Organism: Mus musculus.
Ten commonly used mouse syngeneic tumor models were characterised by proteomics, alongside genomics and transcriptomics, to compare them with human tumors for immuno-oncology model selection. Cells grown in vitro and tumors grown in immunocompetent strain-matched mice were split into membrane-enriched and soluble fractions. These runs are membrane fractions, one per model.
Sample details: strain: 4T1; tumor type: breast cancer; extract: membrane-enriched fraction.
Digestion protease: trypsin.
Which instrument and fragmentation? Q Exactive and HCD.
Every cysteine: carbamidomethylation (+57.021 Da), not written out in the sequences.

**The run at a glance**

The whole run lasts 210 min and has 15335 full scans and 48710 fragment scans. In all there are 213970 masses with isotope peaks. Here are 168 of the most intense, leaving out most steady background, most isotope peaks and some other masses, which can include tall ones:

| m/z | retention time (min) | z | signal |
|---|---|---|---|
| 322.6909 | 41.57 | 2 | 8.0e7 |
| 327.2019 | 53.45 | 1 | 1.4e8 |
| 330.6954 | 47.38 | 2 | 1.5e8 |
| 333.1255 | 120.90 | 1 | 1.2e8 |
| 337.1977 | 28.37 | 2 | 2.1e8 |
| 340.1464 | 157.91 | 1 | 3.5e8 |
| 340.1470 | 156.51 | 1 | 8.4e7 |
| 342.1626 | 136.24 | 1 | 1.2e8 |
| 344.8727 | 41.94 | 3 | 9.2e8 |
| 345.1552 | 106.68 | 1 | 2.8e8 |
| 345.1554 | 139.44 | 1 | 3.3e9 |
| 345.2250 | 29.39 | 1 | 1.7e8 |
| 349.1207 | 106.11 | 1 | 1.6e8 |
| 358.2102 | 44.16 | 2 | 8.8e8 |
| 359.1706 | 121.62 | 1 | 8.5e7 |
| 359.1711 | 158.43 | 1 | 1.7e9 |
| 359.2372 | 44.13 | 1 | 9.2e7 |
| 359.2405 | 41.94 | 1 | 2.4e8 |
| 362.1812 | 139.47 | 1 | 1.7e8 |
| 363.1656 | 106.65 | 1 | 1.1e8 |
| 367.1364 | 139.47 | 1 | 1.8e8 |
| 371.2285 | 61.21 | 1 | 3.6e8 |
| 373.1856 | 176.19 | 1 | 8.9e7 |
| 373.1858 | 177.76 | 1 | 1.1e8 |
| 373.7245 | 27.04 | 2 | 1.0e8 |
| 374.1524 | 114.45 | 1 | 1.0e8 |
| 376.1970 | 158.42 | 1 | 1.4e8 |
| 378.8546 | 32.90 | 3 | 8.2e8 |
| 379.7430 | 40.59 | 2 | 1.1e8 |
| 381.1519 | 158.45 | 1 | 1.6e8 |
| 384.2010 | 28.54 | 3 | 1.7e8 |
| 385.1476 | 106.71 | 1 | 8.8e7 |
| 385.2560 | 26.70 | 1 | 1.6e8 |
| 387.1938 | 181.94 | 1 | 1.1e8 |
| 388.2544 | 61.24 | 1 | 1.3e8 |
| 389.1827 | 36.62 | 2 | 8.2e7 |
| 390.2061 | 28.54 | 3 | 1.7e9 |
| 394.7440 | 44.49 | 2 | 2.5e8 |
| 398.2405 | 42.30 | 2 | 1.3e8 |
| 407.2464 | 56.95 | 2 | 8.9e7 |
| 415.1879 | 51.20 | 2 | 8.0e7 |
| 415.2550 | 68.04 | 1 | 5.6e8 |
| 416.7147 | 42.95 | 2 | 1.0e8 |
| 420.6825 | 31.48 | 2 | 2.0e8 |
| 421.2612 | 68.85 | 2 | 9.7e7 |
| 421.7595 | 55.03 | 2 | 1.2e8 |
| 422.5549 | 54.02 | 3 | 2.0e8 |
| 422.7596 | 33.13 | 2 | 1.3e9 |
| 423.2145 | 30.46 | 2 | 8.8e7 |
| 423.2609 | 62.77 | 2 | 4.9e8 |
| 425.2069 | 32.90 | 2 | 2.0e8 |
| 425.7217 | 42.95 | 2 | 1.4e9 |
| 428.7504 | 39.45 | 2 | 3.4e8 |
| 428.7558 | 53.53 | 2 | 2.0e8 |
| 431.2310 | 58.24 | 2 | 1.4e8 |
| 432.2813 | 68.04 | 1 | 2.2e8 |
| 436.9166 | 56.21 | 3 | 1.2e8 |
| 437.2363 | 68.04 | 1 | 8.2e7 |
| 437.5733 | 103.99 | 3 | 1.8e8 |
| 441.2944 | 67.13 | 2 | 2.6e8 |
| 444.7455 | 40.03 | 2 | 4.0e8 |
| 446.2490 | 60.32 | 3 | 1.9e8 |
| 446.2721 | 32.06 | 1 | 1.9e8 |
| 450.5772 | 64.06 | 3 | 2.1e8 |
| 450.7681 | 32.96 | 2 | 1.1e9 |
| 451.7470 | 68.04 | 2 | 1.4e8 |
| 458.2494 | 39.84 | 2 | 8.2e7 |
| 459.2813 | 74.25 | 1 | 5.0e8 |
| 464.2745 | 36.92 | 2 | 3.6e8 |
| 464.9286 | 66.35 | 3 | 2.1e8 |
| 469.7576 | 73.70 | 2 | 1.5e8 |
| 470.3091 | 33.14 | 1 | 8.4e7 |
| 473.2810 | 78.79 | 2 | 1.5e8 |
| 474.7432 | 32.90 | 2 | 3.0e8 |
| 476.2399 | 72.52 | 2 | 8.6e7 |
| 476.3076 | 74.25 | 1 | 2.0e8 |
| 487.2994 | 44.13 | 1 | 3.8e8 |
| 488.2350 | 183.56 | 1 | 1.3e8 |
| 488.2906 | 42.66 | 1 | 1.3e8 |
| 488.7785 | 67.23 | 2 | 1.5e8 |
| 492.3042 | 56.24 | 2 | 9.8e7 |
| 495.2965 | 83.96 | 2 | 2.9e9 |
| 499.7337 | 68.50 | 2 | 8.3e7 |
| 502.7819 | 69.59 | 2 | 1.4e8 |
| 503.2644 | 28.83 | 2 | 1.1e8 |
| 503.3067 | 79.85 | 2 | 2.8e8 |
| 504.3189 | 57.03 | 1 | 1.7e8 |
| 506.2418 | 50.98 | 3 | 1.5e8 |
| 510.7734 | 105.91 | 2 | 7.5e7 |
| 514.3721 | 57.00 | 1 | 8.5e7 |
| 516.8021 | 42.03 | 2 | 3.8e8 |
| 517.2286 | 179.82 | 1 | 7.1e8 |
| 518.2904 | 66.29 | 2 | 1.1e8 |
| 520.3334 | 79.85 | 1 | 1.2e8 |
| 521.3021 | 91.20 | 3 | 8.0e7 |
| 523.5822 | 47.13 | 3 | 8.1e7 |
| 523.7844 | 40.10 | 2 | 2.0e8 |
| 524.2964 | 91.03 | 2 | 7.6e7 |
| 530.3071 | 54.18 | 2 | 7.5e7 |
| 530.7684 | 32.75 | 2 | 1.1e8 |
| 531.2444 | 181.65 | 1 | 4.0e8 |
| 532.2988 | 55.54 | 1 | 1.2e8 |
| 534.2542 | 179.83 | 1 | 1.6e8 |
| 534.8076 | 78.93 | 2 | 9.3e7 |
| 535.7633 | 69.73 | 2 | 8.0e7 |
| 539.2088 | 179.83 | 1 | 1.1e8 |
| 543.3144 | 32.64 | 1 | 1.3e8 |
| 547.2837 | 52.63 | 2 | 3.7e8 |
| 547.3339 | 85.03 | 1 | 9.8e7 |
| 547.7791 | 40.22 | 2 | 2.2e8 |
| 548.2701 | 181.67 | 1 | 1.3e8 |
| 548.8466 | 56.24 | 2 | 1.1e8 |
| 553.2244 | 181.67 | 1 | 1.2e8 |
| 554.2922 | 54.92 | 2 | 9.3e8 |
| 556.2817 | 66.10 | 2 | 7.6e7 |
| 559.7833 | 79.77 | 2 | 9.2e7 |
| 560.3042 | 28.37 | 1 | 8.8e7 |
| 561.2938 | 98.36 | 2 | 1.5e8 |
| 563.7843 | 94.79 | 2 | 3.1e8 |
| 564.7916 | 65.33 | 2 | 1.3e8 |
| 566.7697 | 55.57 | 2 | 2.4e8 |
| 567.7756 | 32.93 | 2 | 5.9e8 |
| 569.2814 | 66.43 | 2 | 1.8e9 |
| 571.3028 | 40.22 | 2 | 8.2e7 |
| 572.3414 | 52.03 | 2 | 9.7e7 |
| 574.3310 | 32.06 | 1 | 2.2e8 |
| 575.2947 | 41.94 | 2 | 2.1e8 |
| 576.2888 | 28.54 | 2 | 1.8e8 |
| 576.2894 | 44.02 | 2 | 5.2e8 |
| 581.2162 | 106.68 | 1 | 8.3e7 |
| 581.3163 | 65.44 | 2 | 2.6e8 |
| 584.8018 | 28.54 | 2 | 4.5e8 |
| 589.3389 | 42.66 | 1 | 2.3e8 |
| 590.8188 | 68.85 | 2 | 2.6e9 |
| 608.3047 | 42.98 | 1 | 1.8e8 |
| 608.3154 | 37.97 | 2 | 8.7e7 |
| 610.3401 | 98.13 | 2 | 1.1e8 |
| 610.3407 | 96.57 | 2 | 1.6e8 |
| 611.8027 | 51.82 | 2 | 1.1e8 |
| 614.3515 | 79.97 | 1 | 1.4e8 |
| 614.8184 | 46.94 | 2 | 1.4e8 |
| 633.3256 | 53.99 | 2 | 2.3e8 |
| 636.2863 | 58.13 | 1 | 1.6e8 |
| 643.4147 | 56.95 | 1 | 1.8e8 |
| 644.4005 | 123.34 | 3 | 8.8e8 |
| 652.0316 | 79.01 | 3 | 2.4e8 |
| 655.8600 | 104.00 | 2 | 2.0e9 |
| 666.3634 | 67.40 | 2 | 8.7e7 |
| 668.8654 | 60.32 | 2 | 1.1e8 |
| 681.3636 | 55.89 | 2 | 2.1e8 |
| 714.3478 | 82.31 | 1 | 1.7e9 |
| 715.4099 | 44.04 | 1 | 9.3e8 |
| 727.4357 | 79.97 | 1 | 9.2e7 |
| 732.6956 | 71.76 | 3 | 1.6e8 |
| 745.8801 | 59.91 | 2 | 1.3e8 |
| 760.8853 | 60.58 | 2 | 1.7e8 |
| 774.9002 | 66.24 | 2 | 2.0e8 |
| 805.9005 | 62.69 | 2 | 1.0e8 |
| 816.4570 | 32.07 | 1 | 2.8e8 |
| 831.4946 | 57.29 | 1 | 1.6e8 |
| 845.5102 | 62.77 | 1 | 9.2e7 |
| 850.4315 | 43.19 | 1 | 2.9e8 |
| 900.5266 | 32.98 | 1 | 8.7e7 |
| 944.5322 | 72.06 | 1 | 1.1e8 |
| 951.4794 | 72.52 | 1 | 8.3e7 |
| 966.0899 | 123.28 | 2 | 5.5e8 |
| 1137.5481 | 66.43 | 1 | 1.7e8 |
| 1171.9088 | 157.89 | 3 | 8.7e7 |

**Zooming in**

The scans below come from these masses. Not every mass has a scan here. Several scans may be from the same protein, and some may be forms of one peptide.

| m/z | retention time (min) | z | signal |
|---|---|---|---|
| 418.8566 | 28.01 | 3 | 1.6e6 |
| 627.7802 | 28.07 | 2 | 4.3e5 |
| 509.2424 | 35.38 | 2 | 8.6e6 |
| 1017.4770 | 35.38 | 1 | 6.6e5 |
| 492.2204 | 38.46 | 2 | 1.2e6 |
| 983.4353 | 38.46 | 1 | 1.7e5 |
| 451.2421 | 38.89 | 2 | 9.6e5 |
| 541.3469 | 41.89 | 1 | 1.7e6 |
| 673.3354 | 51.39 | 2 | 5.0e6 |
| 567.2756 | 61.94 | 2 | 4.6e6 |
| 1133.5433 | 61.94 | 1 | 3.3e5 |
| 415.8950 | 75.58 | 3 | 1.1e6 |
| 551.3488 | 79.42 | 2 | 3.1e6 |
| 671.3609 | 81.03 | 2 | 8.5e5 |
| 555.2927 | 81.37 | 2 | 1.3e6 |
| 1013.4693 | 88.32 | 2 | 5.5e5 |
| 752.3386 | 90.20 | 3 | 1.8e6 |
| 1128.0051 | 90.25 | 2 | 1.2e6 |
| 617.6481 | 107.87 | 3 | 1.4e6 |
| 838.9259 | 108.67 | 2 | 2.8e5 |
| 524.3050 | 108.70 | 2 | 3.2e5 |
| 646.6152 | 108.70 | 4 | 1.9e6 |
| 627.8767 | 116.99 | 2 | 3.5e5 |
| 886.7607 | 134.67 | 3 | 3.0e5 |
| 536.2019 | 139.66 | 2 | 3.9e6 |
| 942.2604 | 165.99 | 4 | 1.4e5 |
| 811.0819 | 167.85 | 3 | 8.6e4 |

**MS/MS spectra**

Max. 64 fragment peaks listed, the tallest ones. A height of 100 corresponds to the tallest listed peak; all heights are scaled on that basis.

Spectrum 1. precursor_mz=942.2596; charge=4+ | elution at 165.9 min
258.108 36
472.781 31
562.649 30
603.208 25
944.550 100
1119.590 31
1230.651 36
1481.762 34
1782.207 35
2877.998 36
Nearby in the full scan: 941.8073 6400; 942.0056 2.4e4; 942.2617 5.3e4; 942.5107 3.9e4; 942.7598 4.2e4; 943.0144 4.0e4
Matches:
#1 DAAVMAFGSILEGPEPNQLKPLVIQAMPTLIELMK selected as M+1 (55%)
Fragment assignments: 944.550 y8, 472.781 y8^2+, 258.108 b3

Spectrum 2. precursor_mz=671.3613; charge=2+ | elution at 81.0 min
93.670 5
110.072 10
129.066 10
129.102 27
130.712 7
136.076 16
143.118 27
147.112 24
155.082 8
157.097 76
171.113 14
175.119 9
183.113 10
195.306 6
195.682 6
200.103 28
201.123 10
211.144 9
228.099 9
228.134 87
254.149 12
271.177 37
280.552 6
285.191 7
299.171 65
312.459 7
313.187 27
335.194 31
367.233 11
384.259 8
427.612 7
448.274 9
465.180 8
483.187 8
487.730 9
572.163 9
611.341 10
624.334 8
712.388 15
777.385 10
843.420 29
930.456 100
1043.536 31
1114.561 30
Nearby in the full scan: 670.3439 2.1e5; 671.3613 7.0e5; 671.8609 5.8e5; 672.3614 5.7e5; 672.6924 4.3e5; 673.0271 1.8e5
Matches:
#1 VGAAISMTYITSK (99%)
Fragment assignments: 147.112 y1, 335.194 y3, 448.274 y4, 611.341 y5, 712.388 y6, 843.420 y7, 930.456 y8, 1043.536 y9, 1114.561 y10, 157.097 b2, 228.134 b3, 299.171 b4, 129.102 a2, 271.177 a4, 129.066 internal-GA, 183.113 internal-IS-H2O, 200.103 internal-GAA, 201.123 internal-IS, 313.187 internal-GAAI, 483.187 internal-SMTY, 136.076 imm Y

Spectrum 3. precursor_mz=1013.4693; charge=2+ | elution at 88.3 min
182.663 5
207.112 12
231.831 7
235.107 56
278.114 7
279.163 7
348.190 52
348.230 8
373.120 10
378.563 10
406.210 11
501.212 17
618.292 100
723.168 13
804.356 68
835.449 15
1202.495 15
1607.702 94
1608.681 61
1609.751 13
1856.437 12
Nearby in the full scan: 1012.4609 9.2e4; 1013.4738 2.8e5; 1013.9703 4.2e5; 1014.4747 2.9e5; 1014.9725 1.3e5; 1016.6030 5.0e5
Matches:
#1 YALAPGSQSSDMSLPDCKV (90%)
Fragment assignments: 406.210 y3, 618.292 y5, 1607.702 y15, 804.356 y15^2+, 235.107 b2, 348.190 b3, 207.112 a2, 373.120 internal-PDC, 501.212 internal-PDCK

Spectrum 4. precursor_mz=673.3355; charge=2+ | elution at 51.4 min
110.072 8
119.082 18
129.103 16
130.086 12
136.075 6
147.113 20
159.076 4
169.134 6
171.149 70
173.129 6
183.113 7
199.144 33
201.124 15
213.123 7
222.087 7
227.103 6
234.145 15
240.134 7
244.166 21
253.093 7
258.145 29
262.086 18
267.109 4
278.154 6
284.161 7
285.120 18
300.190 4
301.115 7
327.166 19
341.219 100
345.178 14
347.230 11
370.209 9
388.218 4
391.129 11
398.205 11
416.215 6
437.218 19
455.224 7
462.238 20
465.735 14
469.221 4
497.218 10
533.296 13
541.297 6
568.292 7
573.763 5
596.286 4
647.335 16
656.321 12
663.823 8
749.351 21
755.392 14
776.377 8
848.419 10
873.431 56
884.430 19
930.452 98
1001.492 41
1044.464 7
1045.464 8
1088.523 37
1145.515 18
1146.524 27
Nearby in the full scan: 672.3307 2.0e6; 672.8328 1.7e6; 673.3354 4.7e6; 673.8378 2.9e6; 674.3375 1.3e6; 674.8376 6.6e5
Matches:
#1 SGLSAGPENGELSK (99%)
Fragment assignments: 147.113 y1, 234.145 y2, 347.230 y3, 533.296 y5, 647.335 y6, 776.377 y7, 873.431 y8, 437.218 y8^2+, 930.452 y9, 465.735 y9^2+, 1001.492 y10, 1088.523 y11, 258.145 b3, 345.178 b4, 416.215 b5, 129.103 y1-H2O, 130.086 y1-NH3, 240.134 b3-H2O, 327.166 b4-H2O, 398.205 b5-H2O, 455.224 b6-H2O, 388.218 a5, 159.076 internal-SA, 173.129 internal-LS-CO, 183.113 internal-LS-H2O, 201.124 internal-LS, 227.103 internal-PE, 301.115 internal-ENG

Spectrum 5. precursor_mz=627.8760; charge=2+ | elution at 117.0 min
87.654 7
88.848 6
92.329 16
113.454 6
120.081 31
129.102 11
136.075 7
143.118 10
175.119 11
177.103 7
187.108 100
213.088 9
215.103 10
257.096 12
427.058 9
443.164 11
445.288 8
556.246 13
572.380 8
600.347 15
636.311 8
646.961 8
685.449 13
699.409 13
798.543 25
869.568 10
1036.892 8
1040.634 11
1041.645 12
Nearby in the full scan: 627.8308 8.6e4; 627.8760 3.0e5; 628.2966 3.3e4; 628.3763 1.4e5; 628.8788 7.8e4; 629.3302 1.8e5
Matches:
#1 DVGNALLNVVLK (90%)
Fragment assignments: 572.380 y5, 685.449 y6, 798.543 y7, 869.568 y8, 1040.634 y10, 215.103 b2, 129.102 y1-H2O, 187.108 a2, 1041.645 y10 M+1

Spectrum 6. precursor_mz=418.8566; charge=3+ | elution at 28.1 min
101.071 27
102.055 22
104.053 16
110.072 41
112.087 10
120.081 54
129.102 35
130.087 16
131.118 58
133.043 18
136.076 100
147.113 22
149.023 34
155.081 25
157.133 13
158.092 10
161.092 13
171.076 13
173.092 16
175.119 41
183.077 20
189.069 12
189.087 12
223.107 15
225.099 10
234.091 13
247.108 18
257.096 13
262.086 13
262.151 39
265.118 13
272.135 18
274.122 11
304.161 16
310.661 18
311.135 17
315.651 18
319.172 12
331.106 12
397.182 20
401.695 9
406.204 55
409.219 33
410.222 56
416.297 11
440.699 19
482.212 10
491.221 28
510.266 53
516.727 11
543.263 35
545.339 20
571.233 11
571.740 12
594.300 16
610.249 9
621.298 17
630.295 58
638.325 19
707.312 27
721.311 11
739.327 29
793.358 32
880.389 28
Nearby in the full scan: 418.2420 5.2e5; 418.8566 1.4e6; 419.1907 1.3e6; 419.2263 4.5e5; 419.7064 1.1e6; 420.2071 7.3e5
Matches:
#1 LCTSYSHSGSR (99%)
Fragment assignments: 175.119 y1, 262.151 y2, 319.172 y3, 406.204 y4, 543.263 y5, 272.135 y5^2+, 630.295 y6, 315.651 y6^2+, 793.358 y7, 397.182 y7^2+, 880.389 y8, 440.699 y8^2+, 491.221 y9^2+, 571.233 y10^2+, 274.122 b2, 158.092 y1-NH3, 482.212 y9-H2O^2+, 110.072 imm H, 112.087 imm R-NH3, 133.043 imm C(cam), 136.076 imm Y, 571.740 y10^2+ M+1

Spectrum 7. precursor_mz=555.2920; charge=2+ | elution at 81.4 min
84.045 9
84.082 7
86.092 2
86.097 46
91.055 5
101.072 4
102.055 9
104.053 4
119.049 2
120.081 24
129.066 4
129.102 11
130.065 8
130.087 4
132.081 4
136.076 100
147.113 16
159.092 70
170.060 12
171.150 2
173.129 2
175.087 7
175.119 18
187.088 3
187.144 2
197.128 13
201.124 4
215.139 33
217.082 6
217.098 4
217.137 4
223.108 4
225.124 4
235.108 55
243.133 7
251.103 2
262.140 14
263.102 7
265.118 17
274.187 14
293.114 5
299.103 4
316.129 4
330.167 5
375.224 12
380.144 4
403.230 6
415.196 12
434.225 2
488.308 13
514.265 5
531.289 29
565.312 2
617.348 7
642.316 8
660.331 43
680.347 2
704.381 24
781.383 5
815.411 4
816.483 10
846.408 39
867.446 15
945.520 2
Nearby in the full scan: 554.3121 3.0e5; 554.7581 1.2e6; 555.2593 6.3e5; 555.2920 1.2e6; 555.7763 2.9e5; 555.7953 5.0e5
Matches:
#1 ELYSEILDK (99%)
Fragment assignments: 147.113 y1, 262.140 y2, 375.224 y3, 488.308 y4, 617.348 y5, 704.381 y6, 867.446 y7, 434.225 y7^2+, 243.133 b2, 129.102 y1-H2O, 130.087 y1-NH3, 225.124 b2-H2O, 102.055 a1, 215.139 a2, 330.167 internal-SEI, 380.144 internal-YSE, 84.045 imm E-H2O, 84.082 imm K-NH3, 86.097 imm L/I, 136.076 imm Y

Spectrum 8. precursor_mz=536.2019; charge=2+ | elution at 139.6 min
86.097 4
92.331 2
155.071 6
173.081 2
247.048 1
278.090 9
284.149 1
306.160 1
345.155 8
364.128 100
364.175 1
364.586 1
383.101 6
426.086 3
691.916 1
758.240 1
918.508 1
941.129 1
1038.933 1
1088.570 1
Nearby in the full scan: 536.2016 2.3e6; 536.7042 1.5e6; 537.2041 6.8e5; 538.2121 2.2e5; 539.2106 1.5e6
Matches: unassigned

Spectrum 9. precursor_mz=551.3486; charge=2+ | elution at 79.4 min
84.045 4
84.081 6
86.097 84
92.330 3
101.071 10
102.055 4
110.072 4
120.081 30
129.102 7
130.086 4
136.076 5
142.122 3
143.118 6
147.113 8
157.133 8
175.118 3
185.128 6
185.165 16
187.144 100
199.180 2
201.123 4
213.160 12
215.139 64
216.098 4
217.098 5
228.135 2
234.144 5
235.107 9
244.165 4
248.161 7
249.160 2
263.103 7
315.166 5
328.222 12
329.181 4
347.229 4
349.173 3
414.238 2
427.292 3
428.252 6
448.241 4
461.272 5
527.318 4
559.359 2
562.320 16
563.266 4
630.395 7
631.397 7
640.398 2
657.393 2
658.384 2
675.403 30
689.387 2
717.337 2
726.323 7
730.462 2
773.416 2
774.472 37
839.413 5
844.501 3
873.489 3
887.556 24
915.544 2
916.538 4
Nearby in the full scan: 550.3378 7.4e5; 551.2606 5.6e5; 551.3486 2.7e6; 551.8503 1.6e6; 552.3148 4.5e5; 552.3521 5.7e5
Matches:
#1 TLIVLTNVTK (99%)
Fragment assignments: 147.113 y1, 248.161 y2, 347.229 y3, 461.272 y4, 562.320 y5, 675.403 y6, 774.472 y7, 887.556 y8, 215.139 b2, 328.222 b3, 427.292 b4, 129.102 y1-H2O, 130.086 y1-NH3, 657.393 y6-H2O, 658.384 y6-NH3, 187.144 a2, 185.165 internal-IV-CO, 201.123 internal-VT, 213.160 internal-IV, 216.098 internal-TN, 315.166 internal-TNV, 329.181 internal-LTN, 428.252 internal-VLTN, 84.081 imm K-NH3, 86.097 imm L/I

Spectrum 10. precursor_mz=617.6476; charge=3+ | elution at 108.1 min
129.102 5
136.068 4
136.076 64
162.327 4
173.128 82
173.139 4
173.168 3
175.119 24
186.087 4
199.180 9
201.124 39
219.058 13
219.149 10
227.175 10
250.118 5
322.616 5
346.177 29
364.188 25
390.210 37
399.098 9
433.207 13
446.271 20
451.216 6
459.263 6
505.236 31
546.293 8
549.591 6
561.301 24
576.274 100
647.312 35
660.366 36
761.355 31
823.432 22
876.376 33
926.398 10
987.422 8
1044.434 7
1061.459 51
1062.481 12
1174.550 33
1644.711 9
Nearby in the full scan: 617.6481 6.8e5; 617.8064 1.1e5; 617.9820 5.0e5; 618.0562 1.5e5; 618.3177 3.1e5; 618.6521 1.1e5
Matches:
#1 SIYSLILGQDNAADQSR (99%)
Fragment assignments: 175.119 y1, 390.210 y3, 505.236 y4, 576.274 y5, 647.312 y6, 761.355 y7, 876.376 y8, 1061.459 y10, 1174.550 y11, 201.124 b2, 364.188 b3, 451.216 b4, 987.422 y9-NH3, 1044.434 y10-NH3, 346.177 b3-H2O, 433.207 b4-H2O, 546.293 b5-H2O, 173.128 a2, 186.087 internal-GQ, 199.180 internal-LI-CO, 227.175 internal-LI, 136.076 imm Y

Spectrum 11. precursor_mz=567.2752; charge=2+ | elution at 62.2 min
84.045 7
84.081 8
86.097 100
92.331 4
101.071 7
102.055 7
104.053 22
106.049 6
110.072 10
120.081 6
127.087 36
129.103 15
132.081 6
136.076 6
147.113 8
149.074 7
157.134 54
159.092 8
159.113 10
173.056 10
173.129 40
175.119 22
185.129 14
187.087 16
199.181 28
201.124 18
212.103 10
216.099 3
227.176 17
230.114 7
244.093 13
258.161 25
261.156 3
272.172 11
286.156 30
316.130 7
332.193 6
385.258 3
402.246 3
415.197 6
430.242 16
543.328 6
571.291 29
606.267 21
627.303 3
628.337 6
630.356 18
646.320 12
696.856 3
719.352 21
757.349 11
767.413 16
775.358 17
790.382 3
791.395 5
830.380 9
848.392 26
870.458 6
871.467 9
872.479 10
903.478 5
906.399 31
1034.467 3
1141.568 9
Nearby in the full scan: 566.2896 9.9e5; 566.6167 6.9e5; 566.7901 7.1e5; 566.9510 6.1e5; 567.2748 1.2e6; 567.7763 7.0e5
Matches:
#1 VWELGGCANK (99%)
Fragment assignments: 147.113 y1, 261.156 y2, 332.193 y3, 606.267 y6, 719.352 y7, 848.392 y8, 1034.467 y9, 286.156 b2, 415.197 b3, 129.103 y1-H2O, 830.380 y8-H2O, 258.161 a2, 84.045 imm E-H2O, 84.081 imm K-NH3, 86.097 imm L/I, 102.055 imm E, 159.092 imm W

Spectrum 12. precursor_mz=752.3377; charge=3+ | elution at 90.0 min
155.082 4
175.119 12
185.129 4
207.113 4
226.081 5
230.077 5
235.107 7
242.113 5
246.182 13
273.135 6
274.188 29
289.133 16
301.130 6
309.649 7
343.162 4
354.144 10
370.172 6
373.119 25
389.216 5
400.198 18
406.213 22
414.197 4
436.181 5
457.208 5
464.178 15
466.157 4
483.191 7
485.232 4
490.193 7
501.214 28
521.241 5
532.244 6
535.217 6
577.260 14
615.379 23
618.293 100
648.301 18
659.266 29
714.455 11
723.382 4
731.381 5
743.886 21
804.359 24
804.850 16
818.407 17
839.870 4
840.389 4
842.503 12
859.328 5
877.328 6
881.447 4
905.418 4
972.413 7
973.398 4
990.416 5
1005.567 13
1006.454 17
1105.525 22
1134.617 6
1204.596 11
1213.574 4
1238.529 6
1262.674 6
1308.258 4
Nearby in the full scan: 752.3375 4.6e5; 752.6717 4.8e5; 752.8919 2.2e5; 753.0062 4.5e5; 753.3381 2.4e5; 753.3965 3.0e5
Relative to scan 3, the neutral mass is about 229.07 Da heavier. Recurring here: that scan's y3, y5 and y15^2+. Shifted by that mass: scan 3's b2 to 464.178 (b5 here), b3 to 577.260 (b6 here).
Matches:
#1 GGDYALAPGSQSSDMSLPDCKV (99%)
Fragment assignments: 246.182 y2, 406.213 y3, 521.241 y4, 618.293 y5, 309.649 y5^2+, 731.381 y6, 818.407 y7, 1238.529 y11, 804.359 y15^2+, 839.870 y16^2+, 230.077 b3, 464.178 b5, 577.260 b6, 648.301 b7, 436.181 a5, 242.113 internal-PGS, 370.172 internal-PGSQ, 373.119 internal-PDC, 457.208 internal-PGSQS, 501.214 internal-PDCK

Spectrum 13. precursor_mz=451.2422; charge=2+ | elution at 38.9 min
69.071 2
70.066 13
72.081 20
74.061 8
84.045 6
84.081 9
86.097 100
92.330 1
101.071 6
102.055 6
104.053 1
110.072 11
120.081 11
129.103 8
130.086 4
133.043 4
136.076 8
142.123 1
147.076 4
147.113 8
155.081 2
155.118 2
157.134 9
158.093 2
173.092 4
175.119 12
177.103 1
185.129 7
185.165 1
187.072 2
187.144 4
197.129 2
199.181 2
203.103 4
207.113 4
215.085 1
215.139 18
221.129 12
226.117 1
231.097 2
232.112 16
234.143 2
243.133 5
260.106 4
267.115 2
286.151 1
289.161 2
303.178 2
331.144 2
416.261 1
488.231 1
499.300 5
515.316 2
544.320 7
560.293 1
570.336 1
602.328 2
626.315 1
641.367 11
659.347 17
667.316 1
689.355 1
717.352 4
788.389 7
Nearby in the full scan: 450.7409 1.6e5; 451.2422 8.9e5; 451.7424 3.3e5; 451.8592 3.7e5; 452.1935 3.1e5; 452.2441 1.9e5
Matches:
#1 LEDQLQR (99%)
Fragment assignments: 175.119 y1, 303.178 y2, 416.261 y3, 544.320 y4, 659.347 y5, 788.389 y6, 243.133 b2, 158.093 y1-NH3, 286.151 y2-NH3, 215.139 a2, 84.045 imm E-H2O, 86.097 imm L/I, 101.071 imm Q, 102.055 imm E

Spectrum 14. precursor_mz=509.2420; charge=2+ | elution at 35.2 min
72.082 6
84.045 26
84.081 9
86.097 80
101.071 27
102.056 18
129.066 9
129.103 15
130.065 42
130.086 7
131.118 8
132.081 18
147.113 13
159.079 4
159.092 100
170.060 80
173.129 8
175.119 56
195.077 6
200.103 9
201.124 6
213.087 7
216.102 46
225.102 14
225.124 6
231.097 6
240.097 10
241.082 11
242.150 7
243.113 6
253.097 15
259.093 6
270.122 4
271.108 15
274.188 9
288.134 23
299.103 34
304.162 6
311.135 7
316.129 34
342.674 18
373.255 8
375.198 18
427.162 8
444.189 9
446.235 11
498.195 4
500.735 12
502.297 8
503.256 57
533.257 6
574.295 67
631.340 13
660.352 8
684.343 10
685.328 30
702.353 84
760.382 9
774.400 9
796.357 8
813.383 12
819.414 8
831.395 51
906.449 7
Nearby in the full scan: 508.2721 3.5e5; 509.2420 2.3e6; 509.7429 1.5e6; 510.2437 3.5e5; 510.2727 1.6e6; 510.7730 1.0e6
Matches:
#1 WEQAGAAER (99%)
Fragment assignments: 175.119 y1, 304.162 y2, 375.198 y3, 446.235 y4, 503.256 y5, 574.295 y6, 702.353 y7, 831.395 y8, 316.129 b2, 444.189 b3, 684.343 y7-H2O, 685.328 y7-NH3, 342.674 y7-H2O^2+, 813.383 y8-H2O, 427.162 b3-NH3, 498.195 b4-NH3, 288.134 a2, 129.066 internal-AG, 200.103 internal-QA, 84.045 imm E-H2O, 101.071 imm Q, 102.056 imm E, 159.092 imm W

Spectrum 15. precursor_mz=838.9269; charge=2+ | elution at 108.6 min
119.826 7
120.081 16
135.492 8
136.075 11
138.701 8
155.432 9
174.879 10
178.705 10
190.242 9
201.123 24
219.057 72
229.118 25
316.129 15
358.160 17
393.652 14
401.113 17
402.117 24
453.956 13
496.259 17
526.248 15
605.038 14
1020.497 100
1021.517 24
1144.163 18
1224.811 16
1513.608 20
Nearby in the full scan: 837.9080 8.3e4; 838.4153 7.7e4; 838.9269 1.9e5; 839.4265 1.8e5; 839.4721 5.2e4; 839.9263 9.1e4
Matches:
#1 VEEWLPSPSGVWYK (90%)
Fragment assignments: 496.259 y3, 1020.497 y9, 229.118 b2, 358.160 b3, 201.123 a2, 136.075 imm Y

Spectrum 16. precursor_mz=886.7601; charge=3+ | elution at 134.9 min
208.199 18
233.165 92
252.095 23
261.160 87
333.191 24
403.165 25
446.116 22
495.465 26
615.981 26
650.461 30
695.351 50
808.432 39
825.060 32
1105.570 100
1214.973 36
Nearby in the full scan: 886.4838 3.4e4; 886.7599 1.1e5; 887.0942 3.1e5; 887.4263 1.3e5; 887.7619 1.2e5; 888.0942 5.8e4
Matches:
#1 FLIMAAEMEQSSGTGPAELSQFWK (60%)
Fragment assignments: 333.191 y2, 695.351 y5, 808.432 y6, 1105.570 y9, 261.160 b2, 233.165 a2, 403.165 internal-MAAE

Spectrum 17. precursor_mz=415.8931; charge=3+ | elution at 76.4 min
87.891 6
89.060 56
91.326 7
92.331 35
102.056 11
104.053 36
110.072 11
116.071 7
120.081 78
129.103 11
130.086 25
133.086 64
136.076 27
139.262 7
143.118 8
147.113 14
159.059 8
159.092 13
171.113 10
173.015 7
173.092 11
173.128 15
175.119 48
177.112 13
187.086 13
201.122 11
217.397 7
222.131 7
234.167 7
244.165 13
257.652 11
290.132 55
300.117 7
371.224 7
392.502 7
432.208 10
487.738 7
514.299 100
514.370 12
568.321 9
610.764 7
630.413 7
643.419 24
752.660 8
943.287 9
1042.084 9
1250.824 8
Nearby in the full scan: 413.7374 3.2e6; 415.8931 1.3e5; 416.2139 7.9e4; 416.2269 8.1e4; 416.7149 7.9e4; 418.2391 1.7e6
Matches: none found

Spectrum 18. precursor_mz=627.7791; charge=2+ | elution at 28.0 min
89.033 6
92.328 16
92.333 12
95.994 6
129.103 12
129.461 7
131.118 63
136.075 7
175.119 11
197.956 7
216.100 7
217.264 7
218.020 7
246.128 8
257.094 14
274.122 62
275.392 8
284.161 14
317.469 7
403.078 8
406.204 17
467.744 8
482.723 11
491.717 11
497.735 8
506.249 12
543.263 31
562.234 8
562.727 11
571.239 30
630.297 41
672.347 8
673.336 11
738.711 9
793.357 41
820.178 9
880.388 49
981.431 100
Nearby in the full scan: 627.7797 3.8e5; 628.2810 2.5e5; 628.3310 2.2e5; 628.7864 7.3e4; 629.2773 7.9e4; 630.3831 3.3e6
The same neutral mass as scan 6, in a different charge state and at about the same time. The peaks in common include that scan's b2, y1, y4, y5, y6, y7, y8 and y10^2+.
Matches:
#1 LCTSYSHSGSR (99%)
Fragment assignments: 175.119 y1, 406.204 y4, 543.263 y5, 630.297 y6, 793.357 y7, 880.388 y8, 981.431 y9, 571.239 y10^2+, 274.122 b2, 562.234 y10-H2O^2+, 562.727 y10-NH3^2+, 246.128 a2, 136.075 imm Y

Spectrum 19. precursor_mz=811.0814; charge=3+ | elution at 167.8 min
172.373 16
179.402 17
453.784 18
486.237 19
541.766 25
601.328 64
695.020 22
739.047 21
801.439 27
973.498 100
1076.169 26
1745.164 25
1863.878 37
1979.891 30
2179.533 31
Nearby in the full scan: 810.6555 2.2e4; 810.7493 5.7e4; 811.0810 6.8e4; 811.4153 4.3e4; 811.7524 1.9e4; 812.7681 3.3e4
Matches:
#1 GALDSFSAFVSYLVGDTVPTVER selected as M+1 (60%)
Fragment assignments: 601.328 y5, 801.439 y7, 973.498 y9

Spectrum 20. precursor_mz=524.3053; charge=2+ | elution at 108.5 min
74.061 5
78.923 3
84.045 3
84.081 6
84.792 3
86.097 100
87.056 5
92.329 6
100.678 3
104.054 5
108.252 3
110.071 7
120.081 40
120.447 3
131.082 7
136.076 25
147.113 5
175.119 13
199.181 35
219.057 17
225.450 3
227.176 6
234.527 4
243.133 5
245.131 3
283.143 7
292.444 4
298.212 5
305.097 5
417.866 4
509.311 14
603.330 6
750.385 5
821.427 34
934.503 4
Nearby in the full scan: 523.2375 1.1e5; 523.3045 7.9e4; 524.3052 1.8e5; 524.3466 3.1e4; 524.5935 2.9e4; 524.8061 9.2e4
Matches:
#1 LIAFWLER (99%)
Fragment assignments: 175.119 y1, 603.330 y4, 750.385 y5, 821.427 y6, 934.503 y7, 227.176 b2, 298.212 b3, 199.181 a2, 243.133 internal-LE, 84.045 imm E-H2O, 86.097 imm L/I, 120.081 imm F

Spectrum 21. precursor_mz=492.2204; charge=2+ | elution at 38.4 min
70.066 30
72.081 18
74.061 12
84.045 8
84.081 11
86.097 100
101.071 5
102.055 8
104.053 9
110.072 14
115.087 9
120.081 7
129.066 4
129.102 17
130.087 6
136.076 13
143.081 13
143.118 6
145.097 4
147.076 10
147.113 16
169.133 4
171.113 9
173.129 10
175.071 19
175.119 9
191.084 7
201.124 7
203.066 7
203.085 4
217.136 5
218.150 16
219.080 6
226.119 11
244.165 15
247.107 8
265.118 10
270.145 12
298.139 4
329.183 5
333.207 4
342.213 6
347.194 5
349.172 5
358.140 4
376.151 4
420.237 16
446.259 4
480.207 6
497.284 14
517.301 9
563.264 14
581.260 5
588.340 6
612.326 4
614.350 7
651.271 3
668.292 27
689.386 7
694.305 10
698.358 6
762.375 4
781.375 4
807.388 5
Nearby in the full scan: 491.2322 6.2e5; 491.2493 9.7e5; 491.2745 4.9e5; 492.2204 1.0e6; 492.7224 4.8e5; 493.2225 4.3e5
Matches:
#1 DSISTMSDK (99%)
Fragment assignments: 147.113 y1, 349.172 y3, 480.207 y4, 581.260 y5, 668.292 y6, 781.375 y7, 203.066 b2, 129.102 y1-H2O, 130.087 y1-NH3, 651.271 y6-NH3, 298.139 b3-H2O, 175.071 a2, 74.061 imm T, 84.081 imm K-NH3, 86.097 imm L/I, 104.053 imm M
Another precursor seems to contribute: EYTAAVEAK, 2+, precursor 491.25. Ions: 218.150 y2, 347.194 y3, 446.259 y4, 517.301 y5, 689.386 y7

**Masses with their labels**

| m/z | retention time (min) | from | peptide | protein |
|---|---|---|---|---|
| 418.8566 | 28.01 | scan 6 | LCTSYSHSGSR | Gosr1 |
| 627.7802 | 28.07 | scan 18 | LCTSYSHSGSR | Gosr1 |
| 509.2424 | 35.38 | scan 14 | WEQAGAAER | H2-D1 (or a close relative) |
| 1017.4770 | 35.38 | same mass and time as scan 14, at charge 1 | WEQAGAAER | H2-D1 (or a close relative) |
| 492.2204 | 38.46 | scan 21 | DSISTMSDK | Mospd2 |
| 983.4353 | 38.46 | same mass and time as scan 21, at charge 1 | DSISTMSDK | Mospd2 |
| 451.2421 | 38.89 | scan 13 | LEDQLQR | Mospd2 |
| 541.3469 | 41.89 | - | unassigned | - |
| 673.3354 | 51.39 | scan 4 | SGLSAGPENGELSK | Srpra |
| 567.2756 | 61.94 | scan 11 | VWELGGCANK | Srpra |
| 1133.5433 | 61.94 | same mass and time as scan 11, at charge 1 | VWELGGCANK | Srpra |
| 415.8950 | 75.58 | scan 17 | unassigned | - |
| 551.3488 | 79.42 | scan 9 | TLIVLTNVTK | Mospd2 |
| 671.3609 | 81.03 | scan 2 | VGAAISMTYITSK | Srpra |
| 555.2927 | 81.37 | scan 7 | ELYSEILDK | Mrpl28 |
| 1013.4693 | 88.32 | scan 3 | YALAPGSQSSDMSLPDCKV | H2-D1 |
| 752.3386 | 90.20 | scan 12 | GGDYALAPGSQSSDMSLPDCKV | H2-D1 |
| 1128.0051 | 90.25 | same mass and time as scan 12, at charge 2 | GGDYALAPGSQSSDMSLPDCKV | H2-D1 |
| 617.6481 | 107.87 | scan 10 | SIYSLILGQDNAADQSR | Emc3 |
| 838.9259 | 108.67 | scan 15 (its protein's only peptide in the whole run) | VEEWLPSPSGVWYK | Igsf3 (rests on one peptide) |
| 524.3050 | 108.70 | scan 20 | LIAFWLER | Mospd2 |
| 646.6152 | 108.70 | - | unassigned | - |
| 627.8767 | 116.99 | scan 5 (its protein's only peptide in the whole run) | DVGNALLNVVLK | Med23 (rests on one peptide) |
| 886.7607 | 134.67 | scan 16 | FLIMAAEMEQSSGTGPAELSQFWK (uncertain) | Mospd2, if the peptide is right |
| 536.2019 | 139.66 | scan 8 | unassigned | - |
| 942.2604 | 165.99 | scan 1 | DAAVMAFGSILEGPEPNQLKPLVIQAMPTLIELMK selected as M+1 (uncertain) | Kpnb1, if the peptide is right |
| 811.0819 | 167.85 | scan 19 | GALDSFSAFVSYLVGDTVPTVER selected as M+1 (uncertain) | Apobr, if the peptide is right |

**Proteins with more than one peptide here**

- Scans 2, 4 and 11: 3 peptides of Signal recognition particle receptor subunit alpha (Srpra, Q9DBG7). These scans cover residues 192-205, 246-255 and 595-607 of its 636 residues.
- Scans 3, 12 and 14: 3 peptides of H-2 class I histocompatibility antigen, D-D alpha chain (H2-D1, P01900). These scans cover residues 171-179 and 344-365 of its 365 residues. 1 of the peptides could also come from a close relative.
- Scans 9, 13, 20 and 21: 4 peptides of Motile sperm domain-containing protein 2 (Mospd2, Q9CWP6). These scans cover residues 128-135, 348-357, 457-465 and 484-490 of its 518 residues. Scan 16 may belong here too.